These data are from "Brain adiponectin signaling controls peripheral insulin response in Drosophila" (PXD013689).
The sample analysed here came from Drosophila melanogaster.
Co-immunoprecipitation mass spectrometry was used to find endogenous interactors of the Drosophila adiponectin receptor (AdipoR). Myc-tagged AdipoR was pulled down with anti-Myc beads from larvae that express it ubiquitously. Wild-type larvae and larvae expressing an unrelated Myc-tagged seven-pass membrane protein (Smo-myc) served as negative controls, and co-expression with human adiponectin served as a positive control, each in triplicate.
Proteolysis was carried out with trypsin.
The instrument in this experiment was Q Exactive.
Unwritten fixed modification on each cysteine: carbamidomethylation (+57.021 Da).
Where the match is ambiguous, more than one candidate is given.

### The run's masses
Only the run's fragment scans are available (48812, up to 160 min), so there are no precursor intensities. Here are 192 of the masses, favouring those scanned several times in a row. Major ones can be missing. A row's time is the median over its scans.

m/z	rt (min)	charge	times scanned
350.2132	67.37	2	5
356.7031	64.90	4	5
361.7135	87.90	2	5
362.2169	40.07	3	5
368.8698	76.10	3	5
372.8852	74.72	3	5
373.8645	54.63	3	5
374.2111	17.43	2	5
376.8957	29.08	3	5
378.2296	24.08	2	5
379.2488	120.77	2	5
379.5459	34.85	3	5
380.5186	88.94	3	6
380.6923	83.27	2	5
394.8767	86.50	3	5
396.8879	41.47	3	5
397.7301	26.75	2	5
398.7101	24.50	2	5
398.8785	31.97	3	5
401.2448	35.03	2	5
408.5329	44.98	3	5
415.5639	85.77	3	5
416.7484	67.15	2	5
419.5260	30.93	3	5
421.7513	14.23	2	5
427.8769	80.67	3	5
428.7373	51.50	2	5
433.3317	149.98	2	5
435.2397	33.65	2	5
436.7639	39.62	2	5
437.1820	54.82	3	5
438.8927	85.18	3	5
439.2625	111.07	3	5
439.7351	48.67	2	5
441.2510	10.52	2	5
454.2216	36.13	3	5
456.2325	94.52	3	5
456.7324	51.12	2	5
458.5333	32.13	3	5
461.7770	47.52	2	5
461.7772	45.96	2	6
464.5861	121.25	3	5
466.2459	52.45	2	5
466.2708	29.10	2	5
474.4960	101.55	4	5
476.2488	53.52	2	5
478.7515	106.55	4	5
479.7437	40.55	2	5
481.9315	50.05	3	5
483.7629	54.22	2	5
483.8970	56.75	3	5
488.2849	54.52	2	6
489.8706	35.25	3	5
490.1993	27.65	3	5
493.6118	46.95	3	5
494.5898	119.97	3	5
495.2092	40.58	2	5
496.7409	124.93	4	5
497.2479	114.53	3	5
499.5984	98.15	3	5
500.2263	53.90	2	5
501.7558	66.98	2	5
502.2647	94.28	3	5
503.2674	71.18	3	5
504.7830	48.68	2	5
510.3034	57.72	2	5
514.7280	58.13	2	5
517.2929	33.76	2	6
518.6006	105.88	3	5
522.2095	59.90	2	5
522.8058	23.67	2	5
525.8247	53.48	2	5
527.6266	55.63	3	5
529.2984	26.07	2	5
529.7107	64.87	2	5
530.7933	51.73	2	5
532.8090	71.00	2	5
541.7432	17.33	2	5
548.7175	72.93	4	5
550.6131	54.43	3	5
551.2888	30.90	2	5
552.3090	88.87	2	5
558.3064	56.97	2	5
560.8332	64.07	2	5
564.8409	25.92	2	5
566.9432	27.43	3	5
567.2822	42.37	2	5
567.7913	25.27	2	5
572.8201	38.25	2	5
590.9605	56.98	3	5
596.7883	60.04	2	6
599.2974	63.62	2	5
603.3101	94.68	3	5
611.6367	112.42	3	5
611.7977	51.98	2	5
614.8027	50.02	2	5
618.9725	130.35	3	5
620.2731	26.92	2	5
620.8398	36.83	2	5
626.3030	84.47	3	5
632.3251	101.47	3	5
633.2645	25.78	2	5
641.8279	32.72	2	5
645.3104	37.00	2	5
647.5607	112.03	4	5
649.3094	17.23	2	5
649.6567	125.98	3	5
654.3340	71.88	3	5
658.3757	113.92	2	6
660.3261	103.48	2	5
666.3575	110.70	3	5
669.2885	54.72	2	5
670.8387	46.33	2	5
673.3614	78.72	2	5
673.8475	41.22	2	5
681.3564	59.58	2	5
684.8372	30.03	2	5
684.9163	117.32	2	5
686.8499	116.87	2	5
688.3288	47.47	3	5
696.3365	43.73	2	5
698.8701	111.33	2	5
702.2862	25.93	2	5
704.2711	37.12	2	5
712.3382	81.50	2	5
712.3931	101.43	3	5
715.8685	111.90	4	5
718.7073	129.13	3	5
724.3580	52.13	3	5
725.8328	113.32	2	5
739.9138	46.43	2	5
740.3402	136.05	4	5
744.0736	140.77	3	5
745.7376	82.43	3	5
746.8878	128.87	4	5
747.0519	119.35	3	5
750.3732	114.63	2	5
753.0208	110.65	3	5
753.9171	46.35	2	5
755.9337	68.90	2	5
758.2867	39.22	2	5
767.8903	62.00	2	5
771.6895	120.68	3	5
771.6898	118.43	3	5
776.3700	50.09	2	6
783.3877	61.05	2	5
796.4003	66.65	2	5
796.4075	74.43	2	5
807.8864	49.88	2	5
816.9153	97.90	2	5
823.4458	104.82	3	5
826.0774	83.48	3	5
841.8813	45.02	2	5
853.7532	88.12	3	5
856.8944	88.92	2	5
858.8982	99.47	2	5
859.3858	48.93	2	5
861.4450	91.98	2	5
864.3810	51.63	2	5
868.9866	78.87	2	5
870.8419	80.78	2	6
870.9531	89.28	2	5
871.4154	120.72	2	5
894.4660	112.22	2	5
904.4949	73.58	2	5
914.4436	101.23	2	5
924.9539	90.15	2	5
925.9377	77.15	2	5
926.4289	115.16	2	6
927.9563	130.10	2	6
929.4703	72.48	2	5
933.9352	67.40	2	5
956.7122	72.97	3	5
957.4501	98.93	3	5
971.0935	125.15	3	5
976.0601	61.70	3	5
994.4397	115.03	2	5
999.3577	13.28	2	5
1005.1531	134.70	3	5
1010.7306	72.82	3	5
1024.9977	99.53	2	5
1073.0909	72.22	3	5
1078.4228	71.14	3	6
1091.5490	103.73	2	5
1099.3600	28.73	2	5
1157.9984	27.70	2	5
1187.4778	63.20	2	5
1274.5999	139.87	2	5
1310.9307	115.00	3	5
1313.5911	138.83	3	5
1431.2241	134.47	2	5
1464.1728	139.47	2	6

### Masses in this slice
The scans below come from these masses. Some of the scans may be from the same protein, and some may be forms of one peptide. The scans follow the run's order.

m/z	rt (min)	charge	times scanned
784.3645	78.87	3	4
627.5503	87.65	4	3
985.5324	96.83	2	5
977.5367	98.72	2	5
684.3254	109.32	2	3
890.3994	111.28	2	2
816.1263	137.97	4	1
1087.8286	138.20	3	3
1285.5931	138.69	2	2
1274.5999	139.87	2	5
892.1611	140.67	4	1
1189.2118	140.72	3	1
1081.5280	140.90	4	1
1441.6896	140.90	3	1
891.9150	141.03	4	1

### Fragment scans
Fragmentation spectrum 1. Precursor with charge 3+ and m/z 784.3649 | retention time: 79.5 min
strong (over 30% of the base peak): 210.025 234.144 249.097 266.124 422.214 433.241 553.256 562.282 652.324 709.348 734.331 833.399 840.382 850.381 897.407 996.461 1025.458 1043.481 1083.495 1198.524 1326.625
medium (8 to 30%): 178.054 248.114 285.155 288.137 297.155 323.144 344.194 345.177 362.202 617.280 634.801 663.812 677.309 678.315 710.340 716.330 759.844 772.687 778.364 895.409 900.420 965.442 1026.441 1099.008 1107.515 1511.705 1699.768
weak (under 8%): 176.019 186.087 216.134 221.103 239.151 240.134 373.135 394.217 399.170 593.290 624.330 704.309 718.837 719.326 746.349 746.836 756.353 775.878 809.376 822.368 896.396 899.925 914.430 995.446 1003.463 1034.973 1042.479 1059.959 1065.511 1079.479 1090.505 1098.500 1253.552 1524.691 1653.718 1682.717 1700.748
Peak identities:
234.144: y(2)
362.202: y(3)
433.241: y(4)
562.282: y(5)
677.309: y(6)
734.331: y(7)
833.399: y(8)
996.461: y(9)
1083.495: y(10)
1198.524: y(11)
1326.625: y(12)
663.812: y(12)++
1511.705: y(14)
756.353: y(14)++
1699.768: y(16)
850.381: y(16)++
899.925: y(17)++
965.442: y(18)++
1043.481: y(20)++
1107.515: y(21)++
266.124: b(2)
323.144: b(3)
422.214: b(4)
553.256: b(5)
652.324: b(6)
709.348: b(7)
840.382: b(8)
897.407: b(9)
1025.458: b(10)
634.801: b(12)++
678.315: b(13)++
759.844: b(14)++
809.376: b(15)++
895.409: b(17)++
995.446: b(19)++
216.134: y(2)-H2O
344.194: y(3)-H2O
345.177: y(3)-NH3
716.330: y(7)-H2O
718.837: y(13)-H2O++
719.326: y(13)-NH3++
1682.717: y(16)-NH3
1034.973: y(20)-NH3++
1098.500: y(21)-H2O++
1099.008: y(21)-NH3++
248.114: b(2)-H2O
249.097: b(2)-NH3
822.368: b(8)-H2O
394.217: a(4)
624.330: a(6)
778.364: parent-H2O+++
186.087: int QG
285.155: int QGV
288.137: int GVM
373.135: int GDEA
900.420: y(17)++ iso1
First choice: HQGVMVGMGQKDSYVGDEAQSK [confident, 99%]
From: Actin-57B (Act57B, P53501) (or a close relative)

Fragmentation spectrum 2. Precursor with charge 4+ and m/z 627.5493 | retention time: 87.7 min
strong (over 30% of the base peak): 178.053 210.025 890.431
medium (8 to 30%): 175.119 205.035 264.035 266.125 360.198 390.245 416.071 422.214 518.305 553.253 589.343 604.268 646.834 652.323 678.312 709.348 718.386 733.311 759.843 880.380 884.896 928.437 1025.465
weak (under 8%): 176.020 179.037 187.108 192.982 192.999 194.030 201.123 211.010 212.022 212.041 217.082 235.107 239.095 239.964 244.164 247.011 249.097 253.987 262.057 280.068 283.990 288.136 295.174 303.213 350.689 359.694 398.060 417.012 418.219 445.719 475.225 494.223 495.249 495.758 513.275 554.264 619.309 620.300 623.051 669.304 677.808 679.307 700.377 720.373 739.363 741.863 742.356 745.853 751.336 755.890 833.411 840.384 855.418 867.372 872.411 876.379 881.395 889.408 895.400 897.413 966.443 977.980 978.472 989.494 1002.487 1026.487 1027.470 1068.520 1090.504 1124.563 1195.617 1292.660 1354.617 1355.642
Compared with scan 1, the neutral mass is about 156.10 Da heavier. Shared peaks include that scan's b(6), b(7), b(8), b(9), b(10), b(13)++, b(14)++ and b(17)++. Shifted by that mass: scan 1's y(2) to 390.245 (y(3) here), y(3) to 518.305 (y(4) here), y(4) to 589.343 (y(5) here), y(5) to 718.386 (y(6) here), y(6) to 833.411 (y(7) here).
Peak identities:
175.119: y(1)
303.213: y(2)
390.245: y(3)
518.305: y(4)
589.343: y(5)
295.174: y(5)++
718.386: y(6)
359.694: y(6)++
833.411: y(7)
890.431: y(8)
445.719: y(8)++
989.494: y(9)
495.249: y(9)++
620.300: y(11)++
1354.617: y(12)
677.808: y(12)++
741.863: y(13)++
928.437: y(17)++
266.125: b(2)
422.214: b(4)
553.253: b(5)
652.323: b(6)
709.348: b(7)
840.384: b(8)
897.413: b(9)
1025.465: b(10)
678.312: b(13)++
759.843: b(14)++
895.400: b(17)++
700.377: y(6)-H2O
350.689: y(6)-H2O++
872.411: y(8)-H2O
249.097: b(2)-NH3
880.380: b(9)-NH3
669.304: b(13)-H2O++
751.336: b(14)-NH3++
623.051: parent-H2O++++
288.136: int GVM
494.223: int KDSY
First choice: HQGVMVGMGQKDSYVGDEAQSKR [confident, 99%]
From: Actin-57B (Act57B, P53501) (or a close relative)

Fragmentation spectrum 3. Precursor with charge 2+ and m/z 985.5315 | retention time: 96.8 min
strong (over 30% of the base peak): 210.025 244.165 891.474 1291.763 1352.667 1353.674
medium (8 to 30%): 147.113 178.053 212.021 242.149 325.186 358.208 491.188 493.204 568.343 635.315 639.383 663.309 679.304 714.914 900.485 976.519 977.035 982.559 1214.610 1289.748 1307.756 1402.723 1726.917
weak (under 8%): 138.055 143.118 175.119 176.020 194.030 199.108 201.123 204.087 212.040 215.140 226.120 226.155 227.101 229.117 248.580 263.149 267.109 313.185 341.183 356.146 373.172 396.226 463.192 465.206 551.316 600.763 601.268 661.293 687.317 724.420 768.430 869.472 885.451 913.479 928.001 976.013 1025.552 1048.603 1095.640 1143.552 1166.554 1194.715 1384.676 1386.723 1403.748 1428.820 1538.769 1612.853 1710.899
Peak identities:
147.113: y(1)
244.165: y(2)
358.208: y(3)
568.343: y(5)
639.383: y(6)
768.430: y(7)
869.472: y(8)
982.559: y(9)
1095.640: y(10)
1194.715: y(11)
1291.763: y(12)
1428.820: y(13)
714.914: y(13)++
900.485: y(16)++
679.304: b(6)
1402.723: b(13)
1612.853: b(15)
1726.917: b(16)
226.155: y(2)-H2O
341.183: y(3)-NH3
551.316: y(5)-NH3
891.474: y(16)-H2O++
661.293: b(6)-H2O
143.118: a(2)
976.519: parent-H2O++
215.140: int LT
267.109: int EH
325.186: int PLN
396.226: int APLN
493.204: int EEHP
First choice: VAP(+15.99)EEHPVLLTEAPLNPK [likely, 70%]
From: Actin-57B (Act57B, P53501) (or a close relative), if the peptide is right

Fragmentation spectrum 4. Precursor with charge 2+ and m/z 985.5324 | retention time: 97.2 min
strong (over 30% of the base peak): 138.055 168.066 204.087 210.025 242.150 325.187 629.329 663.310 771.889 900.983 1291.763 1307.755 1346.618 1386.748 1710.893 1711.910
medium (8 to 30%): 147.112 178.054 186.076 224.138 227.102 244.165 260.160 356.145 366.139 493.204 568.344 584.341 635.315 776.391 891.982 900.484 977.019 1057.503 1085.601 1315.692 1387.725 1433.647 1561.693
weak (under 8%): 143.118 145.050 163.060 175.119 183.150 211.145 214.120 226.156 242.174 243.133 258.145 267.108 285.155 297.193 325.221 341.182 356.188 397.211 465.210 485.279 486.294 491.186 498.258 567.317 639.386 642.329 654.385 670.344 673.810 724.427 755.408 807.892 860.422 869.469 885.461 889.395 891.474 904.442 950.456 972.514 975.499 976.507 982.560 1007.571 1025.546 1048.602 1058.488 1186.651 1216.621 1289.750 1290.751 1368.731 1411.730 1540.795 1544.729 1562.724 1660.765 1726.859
Peak identities:
147.112: y(1)
260.160: y(2)
584.341: y(5)
885.461: y(8)
1307.755: y(12)
654.385: y(12)++
900.484: y(16)++
397.211: b(4)
663.310: b(6)
972.514: b(9)
1085.601: b(10)
1186.651: b(11)
1315.692: b(12)
1386.748: b(13)
1710.893: b(16)
242.150: y(2)-H2O
243.133: y(2)-NH3
567.317: y(5)-NH3
1289.750: y(12)-H2O
1290.751: y(12)-NH3
891.474: y(16)-H2O++
891.982: y(16)-NH3++
1368.731: b(13)-H2O
143.118: a(2)
635.315: a(6)
977.019: parent-NH3++
325.187: int PLN
341.182: int LNP(+15.99)
356.145: int PEE
493.204: int PEEH
900.983: y(16)++ iso1
1711.910: b(16) iso1
First choice: VAPEEHPVLLTEAPLNP(+15.99)K [possible, 55%]; else VAPEEHPVLLTEAP(+15.99)LNPK [unlikely, 10%]
From: Actin-57B (Act57B, P53501) (or a close relative), if the peptide is right

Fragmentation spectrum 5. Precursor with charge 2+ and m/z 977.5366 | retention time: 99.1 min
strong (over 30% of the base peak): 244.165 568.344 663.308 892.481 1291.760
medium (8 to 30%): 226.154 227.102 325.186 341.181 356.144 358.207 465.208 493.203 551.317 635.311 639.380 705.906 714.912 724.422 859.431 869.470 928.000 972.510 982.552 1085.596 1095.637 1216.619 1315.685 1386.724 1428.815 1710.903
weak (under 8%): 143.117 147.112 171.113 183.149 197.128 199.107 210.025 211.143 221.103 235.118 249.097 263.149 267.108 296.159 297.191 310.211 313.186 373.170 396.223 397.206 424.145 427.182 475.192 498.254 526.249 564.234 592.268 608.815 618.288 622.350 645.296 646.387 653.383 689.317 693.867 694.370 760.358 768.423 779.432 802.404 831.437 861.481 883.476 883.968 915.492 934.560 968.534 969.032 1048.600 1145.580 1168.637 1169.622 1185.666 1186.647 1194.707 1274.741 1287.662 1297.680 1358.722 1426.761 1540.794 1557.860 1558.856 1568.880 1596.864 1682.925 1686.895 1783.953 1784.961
Peak identities:
147.112: y(1)
244.165: y(2)
358.207: y(3)
568.344: y(5)
639.380: y(6)
768.423: y(7)
869.470: y(8)
982.552: y(9)
1095.637: y(10)
1194.707: y(11)
1291.760: y(12)
646.387: y(12)++
1428.815: y(13)
714.912: y(13)++
1557.860: y(14)
779.432: y(14)++
1686.895: y(15)
1783.953: y(16)
892.481: y(16)++
928.000: y(17)++
171.113: b(2)
397.206: b(4)
526.249: b(5)
663.308: b(6)
760.358: b(7)
859.431: b(8)
972.510: b(9)
1085.596: b(10)
1186.647: b(11)
1315.685: b(12)
1386.724: b(13)
693.867: b(13)++
1596.864: b(15)
1710.903: b(16)
226.154: y(2)-H2O
341.181: y(3)-NH3
551.317: y(5)-NH3
622.350: y(6)-NH3
1274.741: y(12)-NH3
705.906: y(13)-H2O++
883.476: y(16)-H2O++
883.968: y(16)-NH3++
645.296: b(6)-H2O
1168.637: b(11)-H2O
1297.680: b(12)-H2O
143.117: a(2)
498.254: a(5)
635.311: a(6)
831.437: a(8)
1358.722: a(13)
968.534: parent-H2O++
183.149: int PL-CO
197.128: int PV
199.107: int PE-CO
211.143: int PL
227.102: int PE
235.118: int HP
249.097: int EH-H2O
267.108: int EH
310.211: int PVL
325.186: int PLN
356.144: int PEE
396.223: int APLN
427.182: int APEE
493.203: int PEEH
653.383: int PVLLTE
694.370: b(13)++ iso1
969.032: parent-H2O++ iso1
1558.856: y(14) iso1
1784.961: y(16) iso1
First choice: VAPEEHPVLLTEAPLNPK [confident, 99%]
From: Actin-57B (Act57B, P53501) (or a close relative)

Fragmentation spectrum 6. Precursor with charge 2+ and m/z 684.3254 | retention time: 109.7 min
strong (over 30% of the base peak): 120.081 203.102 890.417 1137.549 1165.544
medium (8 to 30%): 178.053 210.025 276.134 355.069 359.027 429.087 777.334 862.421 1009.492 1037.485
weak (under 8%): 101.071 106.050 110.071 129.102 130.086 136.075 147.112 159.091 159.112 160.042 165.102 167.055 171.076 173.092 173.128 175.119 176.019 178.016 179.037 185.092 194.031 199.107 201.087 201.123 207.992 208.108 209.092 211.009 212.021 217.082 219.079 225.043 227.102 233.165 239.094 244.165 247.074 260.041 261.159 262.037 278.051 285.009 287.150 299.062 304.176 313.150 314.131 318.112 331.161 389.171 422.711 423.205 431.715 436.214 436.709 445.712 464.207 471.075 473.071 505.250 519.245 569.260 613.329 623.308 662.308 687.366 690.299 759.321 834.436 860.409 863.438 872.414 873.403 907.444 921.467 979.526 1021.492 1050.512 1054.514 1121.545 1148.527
Peak identities:
106.050: y(1)
203.102: y(2)
331.161: y(3)
304.176: b(2)
464.207: b(3)
690.299: b(5)
777.334: b(6)
389.171: b(6)++
890.417: b(7)
445.712: b(7)++
1037.485: b(8)
519.245: b(8)++
1165.544: b(9)
185.092: y(2)-H2O
313.150: y(3)-H2O
314.131: y(3)-NH3
287.150: b(2)-NH3
759.321: b(6)-H2O
872.414: b(7)-H2O
436.709: b(7)-H2O++
1148.527: b(9)-NH3
436.214: a(3)
662.308: a(5)
862.421: a(7)
1009.492: a(8)
1137.549: a(9)
173.128: int SL-CO
199.107: int PE-CO
201.123: int SL
209.092: int PE-H2O
217.082: int ES
227.102: int PE
233.165: int LF-CO
261.159: int LF
276.134: int FQ
101.071: imm. Q
120.081: imm. F
First choice: FRCPESLFQPS [confident, 99%]
From: Actin-57B (Act57B, P53501) (or a close relative)

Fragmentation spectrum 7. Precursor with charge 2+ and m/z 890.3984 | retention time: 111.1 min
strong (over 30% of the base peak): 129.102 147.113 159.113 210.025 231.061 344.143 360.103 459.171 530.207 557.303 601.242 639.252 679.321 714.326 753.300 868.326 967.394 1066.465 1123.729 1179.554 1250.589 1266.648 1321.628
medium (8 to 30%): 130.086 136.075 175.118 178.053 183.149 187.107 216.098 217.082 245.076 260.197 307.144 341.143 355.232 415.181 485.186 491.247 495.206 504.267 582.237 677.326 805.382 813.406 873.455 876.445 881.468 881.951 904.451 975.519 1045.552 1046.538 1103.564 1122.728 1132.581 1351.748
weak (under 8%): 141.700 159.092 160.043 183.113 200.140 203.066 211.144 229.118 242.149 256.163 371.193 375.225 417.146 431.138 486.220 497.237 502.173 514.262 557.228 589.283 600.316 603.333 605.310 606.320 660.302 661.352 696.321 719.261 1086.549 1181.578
Peak identities:
147.113: y(1)
307.144: y(2)
495.206: y(4)
582.237: y(5)
639.252: y(6)
753.300: y(7)
868.326: y(8)
967.394: y(9)
1066.465: y(10)
1179.554: y(11)
1250.589: y(12)
1321.628: y(13)
231.061: b(2)
360.103: b(3)
459.171: b(4)
530.207: b(5)
601.242: b(6)
714.326: b(7)
813.406: b(8)
129.102: y(1)-H2O
130.086: y(1)-NH3
696.321: b(7)-H2O
203.066: a(2)
217.082: int DE-CO
229.118: int EV
242.149: int VAA
245.076: int DE
256.163: int AAL
344.143: int DEV
355.232: int VAAL
371.193: int EVAA
415.181: int DEVA
First choice: DDEVAALVVDNGSGMCK [confident, 99%]
From: Actin-57B (Act57B, P53501) (or a close relative)

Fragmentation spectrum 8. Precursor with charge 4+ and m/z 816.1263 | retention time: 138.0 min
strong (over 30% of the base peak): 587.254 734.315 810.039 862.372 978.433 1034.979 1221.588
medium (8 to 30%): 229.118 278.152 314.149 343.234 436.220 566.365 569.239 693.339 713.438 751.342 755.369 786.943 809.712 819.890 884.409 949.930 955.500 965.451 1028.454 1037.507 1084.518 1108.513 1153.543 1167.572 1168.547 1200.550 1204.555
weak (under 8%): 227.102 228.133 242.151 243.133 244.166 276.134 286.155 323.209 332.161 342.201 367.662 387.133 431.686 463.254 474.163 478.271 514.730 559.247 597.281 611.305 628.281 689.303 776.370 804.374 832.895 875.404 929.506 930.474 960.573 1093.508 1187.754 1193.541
Peak identities:
278.152: y(2)
478.271: y(4)
755.369: y(6)
955.500: y(8)
1084.518: y(9)
1221.588: y(10)
611.305: y(10)++
776.370: y(13)++
819.890: y(14)++
884.409: y(15)++
949.930: y(16)++
978.433: y(17)++
1034.979: y(18)++
1108.513: y(19)++
1200.550: y(21)++
387.133: b(3)
474.163: b(4)
587.254: b(5)
734.315: b(6)
862.372: b(7)
1193.541: b(10)
1204.555: y(10)-NH3
875.404: y(15)-H2O++
569.239: b(5)-H2O
1028.454: b(9)-H2O
227.102: int PE
276.134: int FQ
314.149: int PSF-H2O
332.161: int PSF
First choice: CPESLFQPSFLGMESCGIHETVYNSIMK [confident, 98%]
From: Actin-57B (Act57B, P53501) (or a close relative)

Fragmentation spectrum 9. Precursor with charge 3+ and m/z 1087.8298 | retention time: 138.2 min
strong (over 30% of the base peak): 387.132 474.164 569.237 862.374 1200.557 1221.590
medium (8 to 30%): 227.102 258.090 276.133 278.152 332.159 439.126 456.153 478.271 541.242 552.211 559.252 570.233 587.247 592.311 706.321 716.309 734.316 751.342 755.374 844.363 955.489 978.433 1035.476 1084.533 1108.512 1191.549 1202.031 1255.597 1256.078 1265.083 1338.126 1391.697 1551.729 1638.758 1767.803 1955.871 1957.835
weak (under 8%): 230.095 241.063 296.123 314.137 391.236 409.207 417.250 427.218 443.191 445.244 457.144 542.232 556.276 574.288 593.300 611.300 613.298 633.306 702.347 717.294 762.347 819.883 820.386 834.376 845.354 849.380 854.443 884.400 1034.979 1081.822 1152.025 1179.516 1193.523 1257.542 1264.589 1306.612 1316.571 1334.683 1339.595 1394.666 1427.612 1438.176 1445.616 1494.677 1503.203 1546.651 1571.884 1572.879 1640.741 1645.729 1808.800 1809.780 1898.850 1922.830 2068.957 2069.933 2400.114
Same neutral mass as scan 8, at another charge and at about the same time. Shared peaks include scan 8's y(10), y(10)++, y(14)++, y(15)++, y(17)++, y(18)++, y(19)++ and y(21)++.
Peak identities:
278.152: y(2)
391.236: y(3)
478.271: y(4)
592.311: y(5)
755.374: y(6)
854.443: y(7)
955.489: y(8)
1084.533: y(9)
1221.590: y(10)
611.300: y(10)++
1334.683: y(11)
1391.697: y(12)
1551.729: y(13)
1638.758: y(14)
819.883: y(14)++
1767.803: y(15)
884.400: y(15)++
1898.850: y(16)
1955.871: y(17)
978.433: y(17)++
2068.957: y(18)
1034.979: y(18)++
1108.512: y(19)++
1152.025: y(20)++
2400.114: y(21)
1200.557: y(21)++
1264.589: y(22)++
1338.126: y(23)++
1394.666: y(24)++
1438.176: y(25)++
258.090: b(2)
387.132: b(3)
474.164: b(4)
587.247: b(5)
734.316: b(6)
862.374: b(7)
1193.523: b(10)
1306.612: b(11)
1494.677: b(13)
1191.549: y(21)-H2O++
1256.078: y(22)-NH3++
456.153: b(4)-H2O
569.237: b(5)-H2O
716.309: b(6)-H2O
844.363: b(7)-H2O
845.354: b(7)-NH3
1427.612: b(25)-NH3++
230.095: a(2)
559.252: a(5)
706.321: a(6)
834.376: a(7)
1081.822: parent-H2O+++
227.102: int PE
276.133: int FQ
296.123: int PES-H2O
314.137: int PES
332.159: int PSF
427.218: int PESL
445.244: int PSFL
574.288: int PESLF
633.306: int PSFLGM
702.347: int PESLFQ
820.386: y(14)++ iso1
1035.476: y(18)++ iso1
1265.083: y(22)++ iso1
First choice: CPESLFQPSFLGMESCGIHETVYNSIMK [confident, 99%]
From: Actin-57B (Act57B, P53501) (or a close relative)

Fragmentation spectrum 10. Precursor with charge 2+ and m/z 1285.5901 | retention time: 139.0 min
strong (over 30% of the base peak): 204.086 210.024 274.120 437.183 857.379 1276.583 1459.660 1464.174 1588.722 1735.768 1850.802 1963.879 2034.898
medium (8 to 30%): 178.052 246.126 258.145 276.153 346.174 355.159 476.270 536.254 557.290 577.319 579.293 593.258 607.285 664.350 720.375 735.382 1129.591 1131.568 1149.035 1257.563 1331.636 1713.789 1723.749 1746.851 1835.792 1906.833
Peak identities:
276.153: y(2)
476.270: y(4)
577.319: y(5)
664.350: y(6)
735.382: y(7)
1331.636: y(13)
1459.660: y(14)
1588.722: y(15)
1735.768: y(16)
1850.802: y(17)
1963.879: y(18)
2034.898: y(19)
1149.035: y(21)++
274.120: b(2)
437.183: b(3)
536.254: b(4)
607.285: b(5)
720.375: b(6)
1835.792: b(16)
1906.833: b(17)
258.145: y(2)-H2O
246.126: a(2)
579.293: a(5)
1276.583: parent-H2O++
First choice: LCYVALDFEQEMATAAASTSLEK, carrying a sodium ion in place of a proton (+21.982 Da) at an undetermined site [probable, 90%]
From: Actin-57B (Act57B, P53501) (or a close relative)

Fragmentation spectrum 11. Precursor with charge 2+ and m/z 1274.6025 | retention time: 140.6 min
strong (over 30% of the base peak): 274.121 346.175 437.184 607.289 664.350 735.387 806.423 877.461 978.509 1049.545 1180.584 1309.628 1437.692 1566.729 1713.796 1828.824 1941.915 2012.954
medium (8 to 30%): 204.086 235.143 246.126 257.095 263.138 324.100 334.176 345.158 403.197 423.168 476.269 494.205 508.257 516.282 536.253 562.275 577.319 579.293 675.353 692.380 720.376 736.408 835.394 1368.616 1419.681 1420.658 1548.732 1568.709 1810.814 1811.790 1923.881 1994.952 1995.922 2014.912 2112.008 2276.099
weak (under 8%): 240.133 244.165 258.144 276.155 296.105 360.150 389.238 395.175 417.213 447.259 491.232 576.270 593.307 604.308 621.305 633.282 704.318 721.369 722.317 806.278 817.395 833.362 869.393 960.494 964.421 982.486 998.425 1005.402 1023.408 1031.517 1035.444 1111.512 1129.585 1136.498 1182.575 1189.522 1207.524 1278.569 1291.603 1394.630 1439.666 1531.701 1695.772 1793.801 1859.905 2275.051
Relative to scan 10, the neutral mass is about 21.98 Da lighter. Shared peaks include scan 10's b(4), b(5), b(6), y(2), y(4), y(5), y(6) and y(7). Shifted by that mass: scan 10's y(14) to 1437.692, y(15) to 1566.729, y(16) to 1713.796, y(17) to 1828.824, y(18) to 1941.915.
Peak identities:
276.155: y(2)
389.238: y(3)
476.269: y(4)
577.319: y(5)
664.350: y(6)
735.387: y(7)
806.423: y(8)
877.461: y(9)
978.509: y(10)
1049.545: y(11)
1180.584: y(12)
1309.628: y(13)
1437.692: y(14)
1566.729: y(15)
1713.796: y(16)
1828.824: y(17)
1941.915: y(18)
2012.954: y(19)
2112.008: y(20)
274.121: b(2)
437.184: b(3)
536.253: b(4)
607.289: b(5)
720.376: b(6)
835.394: b(7)
1111.512: b(9)
1368.616: b(11)
258.144: y(2)-H2O
960.494: y(10)-H2O
1419.681: y(14)-H2O
1420.658: y(14)-NH3
1548.732: y(15)-H2O
1695.772: y(16)-H2O
1810.814: y(17)-H2O
1811.790: y(17)-NH3
1923.881: y(18)-H2O
1995.922: y(19)-NH3
817.395: b(7)-H2O
246.126: a(2)
508.257: a(4)
579.293: a(5)
692.380: a(6)
235.143: int YV-CO
263.138: int YV
296.105: int CY-CO
324.100: int CY
334.176: int YVA
423.168: int CYV
447.259: int YVAL
494.205: int CYVA
First choice: LCYVALDFEQEMATAAASTSLEK [confident, 99%]
From: Actin-57B (Act57B, P53501) (or a close relative)

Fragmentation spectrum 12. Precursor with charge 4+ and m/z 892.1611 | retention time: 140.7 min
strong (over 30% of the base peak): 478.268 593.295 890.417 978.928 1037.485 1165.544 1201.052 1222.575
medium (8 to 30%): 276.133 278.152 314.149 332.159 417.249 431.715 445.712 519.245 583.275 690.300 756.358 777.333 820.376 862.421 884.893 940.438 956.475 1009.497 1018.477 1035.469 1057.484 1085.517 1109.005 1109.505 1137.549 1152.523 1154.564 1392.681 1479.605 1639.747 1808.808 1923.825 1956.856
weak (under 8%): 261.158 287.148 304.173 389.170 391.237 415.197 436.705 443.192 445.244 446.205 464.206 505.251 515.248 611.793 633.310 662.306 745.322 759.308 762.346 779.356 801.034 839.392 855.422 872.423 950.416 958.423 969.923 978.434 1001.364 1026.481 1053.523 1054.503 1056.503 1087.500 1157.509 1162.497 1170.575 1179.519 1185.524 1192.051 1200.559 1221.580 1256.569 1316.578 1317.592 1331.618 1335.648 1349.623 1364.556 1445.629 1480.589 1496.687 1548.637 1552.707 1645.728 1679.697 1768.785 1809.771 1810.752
Compared with scan 9, this peptide measures about 304.15 Da heavier. The peaks in common include scan 9's y(2), y(3) and y(4).
Peak identities:
278.152: y(2)
391.237: y(3)
478.268: y(4)
593.295: y(5)
756.358: y(6)
855.422: y(7)
956.475: y(8)
1085.517: y(9)
1222.575: y(10)
611.793: y(10)++
1335.648: y(11)
1392.681: y(12)
1552.707: y(13)
1639.747: y(14)
820.376: y(14)++
1768.785: y(15)
884.893: y(15)++
950.416: y(16)++
1956.856: y(17)
978.928: y(17)++
1035.469: y(18)++
1109.005: y(19)++
1152.523: y(20)++
1201.052: y(21)++
801.034: y(21)+++
304.173: b(2)
464.206: b(3)
690.300: b(5)
777.333: b(6)
389.170: b(6)++
890.417: b(7)
445.712: b(7)++
1037.485: b(8)
519.245: b(8)++
1165.544: b(9)
583.275: b(9)++
1349.623: b(11)
1496.687: b(12)
969.923: y(17)-H2O++
1192.051: y(21)-H2O++
1256.569: y(22)-NH3++
287.148: b(2)-NH3
436.705: b(7)-H2O++
1331.618: b(11)-H2O
662.306: a(5)
862.421: a(7)
1009.497: a(8)
1137.549: a(9)
261.158: int LF
276.133: int FQ
314.149: int PSF-H2O
332.159: int PSF
445.244: int PSFL
633.310: int PSFLGM
1109.505: y(19)++ iso1
First choice: FRCPESLFQPSFLGMESCGIHETVYN(+0.98)SIMK [confident, 99%]
From: Actin-57B (Act57B, P53501) (or a close relative)

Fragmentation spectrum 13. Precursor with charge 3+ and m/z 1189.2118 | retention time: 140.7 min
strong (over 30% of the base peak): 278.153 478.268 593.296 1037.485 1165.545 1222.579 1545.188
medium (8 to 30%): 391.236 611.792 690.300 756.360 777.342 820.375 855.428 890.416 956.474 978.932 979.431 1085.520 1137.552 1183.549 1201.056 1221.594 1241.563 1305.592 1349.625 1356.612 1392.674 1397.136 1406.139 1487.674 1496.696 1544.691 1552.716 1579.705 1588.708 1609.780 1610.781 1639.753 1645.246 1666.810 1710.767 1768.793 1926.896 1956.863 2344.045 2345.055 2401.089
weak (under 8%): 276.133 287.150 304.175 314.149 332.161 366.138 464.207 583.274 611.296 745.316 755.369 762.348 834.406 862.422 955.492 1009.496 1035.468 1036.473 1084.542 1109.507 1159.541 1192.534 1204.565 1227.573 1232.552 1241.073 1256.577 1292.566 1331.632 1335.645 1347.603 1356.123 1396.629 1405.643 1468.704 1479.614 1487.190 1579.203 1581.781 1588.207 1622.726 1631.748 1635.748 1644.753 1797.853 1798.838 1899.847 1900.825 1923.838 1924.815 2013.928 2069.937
Same neutral mass as scan 12, in a different charge state and at about the same time. The peaks in common include that scan's y(13), y(14), y(14)++, y(15), y(17), y(17)++, y(18)++ and y(21)++.
Peak identities:
278.153: y(2)
391.236: y(3)
478.268: y(4)
593.296: y(5)
756.360: y(6)
855.428: y(7)
956.474: y(8)
1085.520: y(9)
1222.579: y(10)
611.792: y(10)++
1335.645: y(11)
1392.674: y(12)
1552.716: y(13)
1639.753: y(14)
820.375: y(14)++
1768.793: y(15)
1899.847: y(16)
1956.863: y(17)
978.932: y(17)++
2069.937: y(18)
1035.468: y(18)++
2401.089: y(21)
1201.056: y(21)++
1631.748: y(28)++
304.175: b(2)
464.207: b(3)
690.300: b(5)
777.342: b(6)
890.416: b(7)
1037.485: b(8)
1165.545: b(9)
583.274: b(9)++
1349.625: b(11)
1496.696: b(12)
1609.780: b(13)
1666.810: b(14)
1797.853: b(15)
1926.896: b(16)
2013.928: b(17)
2344.045: b(20)
1241.073: b(21)++
1305.592: b(22)++
1356.123: b(23)++
1405.643: b(24)++
1487.190: b(25)++
1544.691: b(26)++
1588.207: b(27)++
1644.753: b(28)++
1204.565: y(10)-H2O
1622.726: y(14)-NH3
1192.534: y(21)-NH3++
1256.577: y(22)-NH3++
287.150: b(2)-NH3
1331.632: b(11)-H2O
1232.552: b(21)-NH3++
1347.603: b(23)-NH3++
1396.629: b(24)-H2O++
1397.136: b(24)-NH3++
1579.203: b(27)-H2O++
1579.705: b(27)-NH3++
1635.748: b(28)-H2O++
862.422: a(7)
1009.496: a(8)
1137.552: a(9)
1468.704: a(12)
1581.781: a(13)
1183.549: parent-NH3+++
276.133: int FQ
314.149: int PSF-H2O
332.161: int PSF
979.431: y(17)++ iso1
1406.139: b(24)++ iso1
1545.188: b(26)++ iso1
1588.708: b(27)++ iso1
1610.781: b(13) iso1
1645.246: b(28)++ iso1
2345.055: b(20) iso1
First choice: FRCPESLFQPSFLGMESCGIHETVYN(+0.98)SIMK [confident, 99%]
From: Actin-57B (Act57B, P53501) (or a close relative)

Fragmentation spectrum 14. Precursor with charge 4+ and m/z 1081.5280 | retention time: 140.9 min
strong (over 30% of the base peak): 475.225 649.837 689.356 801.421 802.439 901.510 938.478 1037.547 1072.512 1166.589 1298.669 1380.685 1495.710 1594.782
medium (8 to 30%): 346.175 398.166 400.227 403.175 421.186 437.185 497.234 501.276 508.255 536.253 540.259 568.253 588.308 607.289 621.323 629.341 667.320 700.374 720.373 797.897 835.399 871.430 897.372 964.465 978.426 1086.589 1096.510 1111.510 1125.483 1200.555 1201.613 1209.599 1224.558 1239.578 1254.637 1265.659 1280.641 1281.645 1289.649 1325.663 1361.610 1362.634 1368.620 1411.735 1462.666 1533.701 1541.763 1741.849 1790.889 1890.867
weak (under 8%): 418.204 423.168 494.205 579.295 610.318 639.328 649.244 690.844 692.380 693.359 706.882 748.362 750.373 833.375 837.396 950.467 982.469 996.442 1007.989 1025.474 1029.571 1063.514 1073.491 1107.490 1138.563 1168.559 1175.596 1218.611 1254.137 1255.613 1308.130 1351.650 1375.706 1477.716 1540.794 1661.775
Peak identities:
418.204: y(3)
475.225: y(4)
588.308: y(5)
689.356: y(6)
802.439: y(7)
901.510: y(8)
1029.571: y(9)
1086.589: y(10)
1201.613: y(11)
1298.669: y(12)
649.837: y(12)++
1540.794: y(14)
1790.889: y(16)
1218.611: y(22)++
1254.137: y(23)++
1289.649: y(24)++
437.185: b(3)
536.253: b(4)
607.289: b(5)
720.373: b(6)
835.399: b(7)
982.469: b(8)
1111.510: b(9)
1239.578: b(10)
1368.620: b(11)
1281.645: y(12)-NH3
1166.589: y(21)-NH3++
1209.599: y(22)-H2O++
964.465: b(8)-H2O
508.255: a(4)
579.295: a(5)
692.380: a(6)
398.166: int PDGQ
423.168: int CYV
494.205: int CYVA
497.234: int PDGQV
610.318: int PDGQVI
1254.637: y(23)++ iso1
First choice: LCYVALDFEQEMATAAASTSLEKSYELPDGQVITIGNER picked at isotope +3 [confident, 99%]
From: Actin-57B (Act57B, P53501) (or a close relative)

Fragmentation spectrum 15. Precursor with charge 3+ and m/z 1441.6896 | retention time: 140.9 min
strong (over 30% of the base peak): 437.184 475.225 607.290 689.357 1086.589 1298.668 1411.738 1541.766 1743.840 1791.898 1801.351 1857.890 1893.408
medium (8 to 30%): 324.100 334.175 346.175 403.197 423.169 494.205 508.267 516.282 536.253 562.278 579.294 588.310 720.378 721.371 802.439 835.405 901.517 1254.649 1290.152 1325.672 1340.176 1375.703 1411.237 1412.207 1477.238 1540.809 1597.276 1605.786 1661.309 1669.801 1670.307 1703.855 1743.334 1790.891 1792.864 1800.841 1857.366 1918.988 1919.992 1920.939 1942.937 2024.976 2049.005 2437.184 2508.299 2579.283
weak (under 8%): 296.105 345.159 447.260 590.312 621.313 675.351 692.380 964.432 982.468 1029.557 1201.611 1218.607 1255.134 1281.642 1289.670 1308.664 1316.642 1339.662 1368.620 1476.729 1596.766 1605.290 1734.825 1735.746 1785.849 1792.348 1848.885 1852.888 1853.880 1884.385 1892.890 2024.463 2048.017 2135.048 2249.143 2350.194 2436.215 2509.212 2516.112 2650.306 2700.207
Peak identities:
475.225: y(4)
588.310: y(5)
689.357: y(6)
802.439: y(7)
901.517: y(8)
1029.557: y(9)
1086.589: y(10)
1201.611: y(11)
1298.668: y(12)
1411.738: y(13)
1540.809: y(14)
1703.855: y(15)
1790.891: y(16)
1918.988: y(17)
2048.017: y(18)
2436.215: y(22)
1218.607: y(22)++
1289.670: y(24)++
1375.703: y(26)++
1411.237: y(27)++
1476.729: y(28)++
1605.786: y(30)++
1670.307: y(31)++
1743.840: y(32)++
1801.351: y(33)++
1857.890: y(34)++
1893.408: y(35)++
1942.937: y(36)++
2024.463: y(37)++
437.184: b(3)
536.253: b(4)
607.290: b(5)
720.378: b(6)
835.405: b(7)
982.468: b(8)
1281.642: y(12)-NH3
1316.642: y(25)-NH3++
1596.766: y(30)-H2O++
1597.276: y(30)-NH3++
1661.309: y(31)-H2O++
1734.825: y(32)-H2O++
1792.348: y(33)-H2O++
1792.864: y(33)-NH3++
1848.885: y(34)-H2O++
1884.385: y(35)-H2O++
579.294: a(5)
692.380: a(6)
296.105: int CY-CO
324.100: int CY
334.175: int YVA
423.169: int CYV
447.260: int YVAL
494.205: int CYVA
1477.238: y(28)++ iso1
1791.898: y(16) iso1
1919.992: y(17) iso1
2024.976: y(37)++ iso1
2049.005: y(18) iso1
First choice: LCYVALDFEQ(+0.98)EMATAAASTSLEKSYELPDGQVITIGNER picked at isotope +2 [probable, 90%]
From: Actin-57B (Act57B, P53501) (or a close relative)

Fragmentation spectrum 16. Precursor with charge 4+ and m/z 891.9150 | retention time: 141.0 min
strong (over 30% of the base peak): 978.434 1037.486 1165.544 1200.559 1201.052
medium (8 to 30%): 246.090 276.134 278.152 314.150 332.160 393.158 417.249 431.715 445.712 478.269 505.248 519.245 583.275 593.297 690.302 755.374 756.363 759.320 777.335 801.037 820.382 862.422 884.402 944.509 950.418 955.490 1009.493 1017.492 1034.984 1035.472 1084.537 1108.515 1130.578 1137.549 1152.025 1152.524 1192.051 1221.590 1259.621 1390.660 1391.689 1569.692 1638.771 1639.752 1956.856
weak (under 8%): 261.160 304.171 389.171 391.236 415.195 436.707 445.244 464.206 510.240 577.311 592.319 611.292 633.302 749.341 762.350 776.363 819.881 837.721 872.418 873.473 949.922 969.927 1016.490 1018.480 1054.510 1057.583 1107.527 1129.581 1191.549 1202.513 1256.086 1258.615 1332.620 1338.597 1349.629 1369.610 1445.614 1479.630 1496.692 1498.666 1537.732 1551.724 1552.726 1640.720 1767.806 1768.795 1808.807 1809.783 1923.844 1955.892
Compared with scan 13, the neutral mass is about 0.98 Da lighter. Recurring here: scan 13's b(8), b(9), b(9)++, b(11), b(12), y(2), y(3) and y(4). Shifted by that mass: that scan's y(5) to 592.319, y(6) to 755.374, y(8) to 955.490, y(9) to 1084.537, y(10) to 1221.590.
Peak identities:
278.152: y(2)
391.236: y(3)
478.269: y(4)
592.319: y(5)
755.374: y(6)
955.490: y(8)
1084.537: y(9)
1221.590: y(10)
611.292: y(10)++
1391.689: y(12)
1551.724: y(13)
776.363: y(13)++
1638.771: y(14)
819.881: y(14)++
1767.806: y(15)
884.402: y(15)++
949.922: y(16)++
978.434: y(17)++
1034.984: y(18)++
1108.515: y(19)++
1152.025: y(20)++
1200.559: y(21)++
464.206: b(3)
690.302: b(5)
777.335: b(6)
389.171: b(6)++
445.712: b(7)++
1037.486: b(8)
519.245: b(8)++
1165.544: b(9)
583.275: b(9)++
1349.629: b(11)
1496.692: b(12)
969.927: y(17)-NH3++
1191.549: y(21)-H2O++
1192.051: y(21)-NH3++
759.320: b(6)-H2O
436.707: b(7)-H2O++
510.240: b(8)-H2O++
749.341: a(6)
1009.493: a(8)
1137.549: a(9)
261.160: int LF
276.134: int FQ
314.150: int PSF-H2O
332.160: int PSF
445.244: int PSFL
633.302: int PSFLGM
820.382: y(14)++ iso1
950.418: y(16)++ iso1
1152.524: y(20)++ iso1
1201.052: y(21)++ iso1
1552.726: y(13) iso1
1768.795: y(15) iso1
First choice: FRCPESLFQPSFLGMESCGIHETVYNSIMK [confident, 99%]
From: Actin-57B (Act57B, P53501) (or a close relative)

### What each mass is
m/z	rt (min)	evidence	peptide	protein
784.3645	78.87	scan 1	HQGVMVGMGQKDSYVGDEAQSK	Act57B (or a close relative)
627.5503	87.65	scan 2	HQGVMVGMGQKDSYVGDEAQSKR	Act57B (or a close relative)
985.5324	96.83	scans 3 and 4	VAP(+15.99)EEHPVLLTEAPLNPK (uncertain)	Act57B (or a close relative), if the peptide is right
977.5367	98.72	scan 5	VAPEEHPVLLTEAPLNPK	Act57B (or a close relative)
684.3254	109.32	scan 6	FRCPESLFQPS	Act57B (or a close relative)
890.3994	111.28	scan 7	DDEVAALVVDNGSGMCK	Act57B (or a close relative)
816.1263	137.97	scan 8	CPESLFQPSFLGMESCGIHETVYNSIMK	Act57B (or a close relative)
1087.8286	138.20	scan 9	CPESLFQPSFLGMESCGIHETVYNSIMK	Act57B (or a close relative)
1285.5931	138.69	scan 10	LCYVALDFEQEMATAAASTSLEK with a sodium ion in place of a proton (+21.982 Da) (unlocalised)	Act57B (or a close relative)
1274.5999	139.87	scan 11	LCYVALDFEQEMATAAASTSLEK	Act57B (or a close relative)
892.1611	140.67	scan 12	FRCPESLFQPSFLGMESCGIHETVYN(+0.98)SIMK	Act57B (or a close relative)
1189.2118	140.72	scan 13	FRCPESLFQPSFLGMESCGIHETVYN(+0.98)SIMK	Act57B (or a close relative)
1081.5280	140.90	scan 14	LCYVALDFEQEMATAAASTSLEKSYELPDGQVITIGNER picked at isotope +3	Act57B (or a close relative)
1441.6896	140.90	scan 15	LCYVALDFEQ(+0.98)EMATAAASTSLEKSYELPDGQVITIGNER picked at isotope +2	Act57B (or a close relative)
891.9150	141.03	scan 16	FRCPESLFQPSFLGMESCGIHETVYNSIMK	Act57B (or a close relative)

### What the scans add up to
- Scans 1, 2, 5, 6, 7, 8, 9, 10, 11, 12, 13, 14, 15 and 16: 9 peptides of Actin-57B (Act57B, P53501). These scans cover residues 3-19, 41-63, 97-114 and 217-285 of its 376 residues. Each could also come from a close relative. Scans 3 and 4 may belong here too.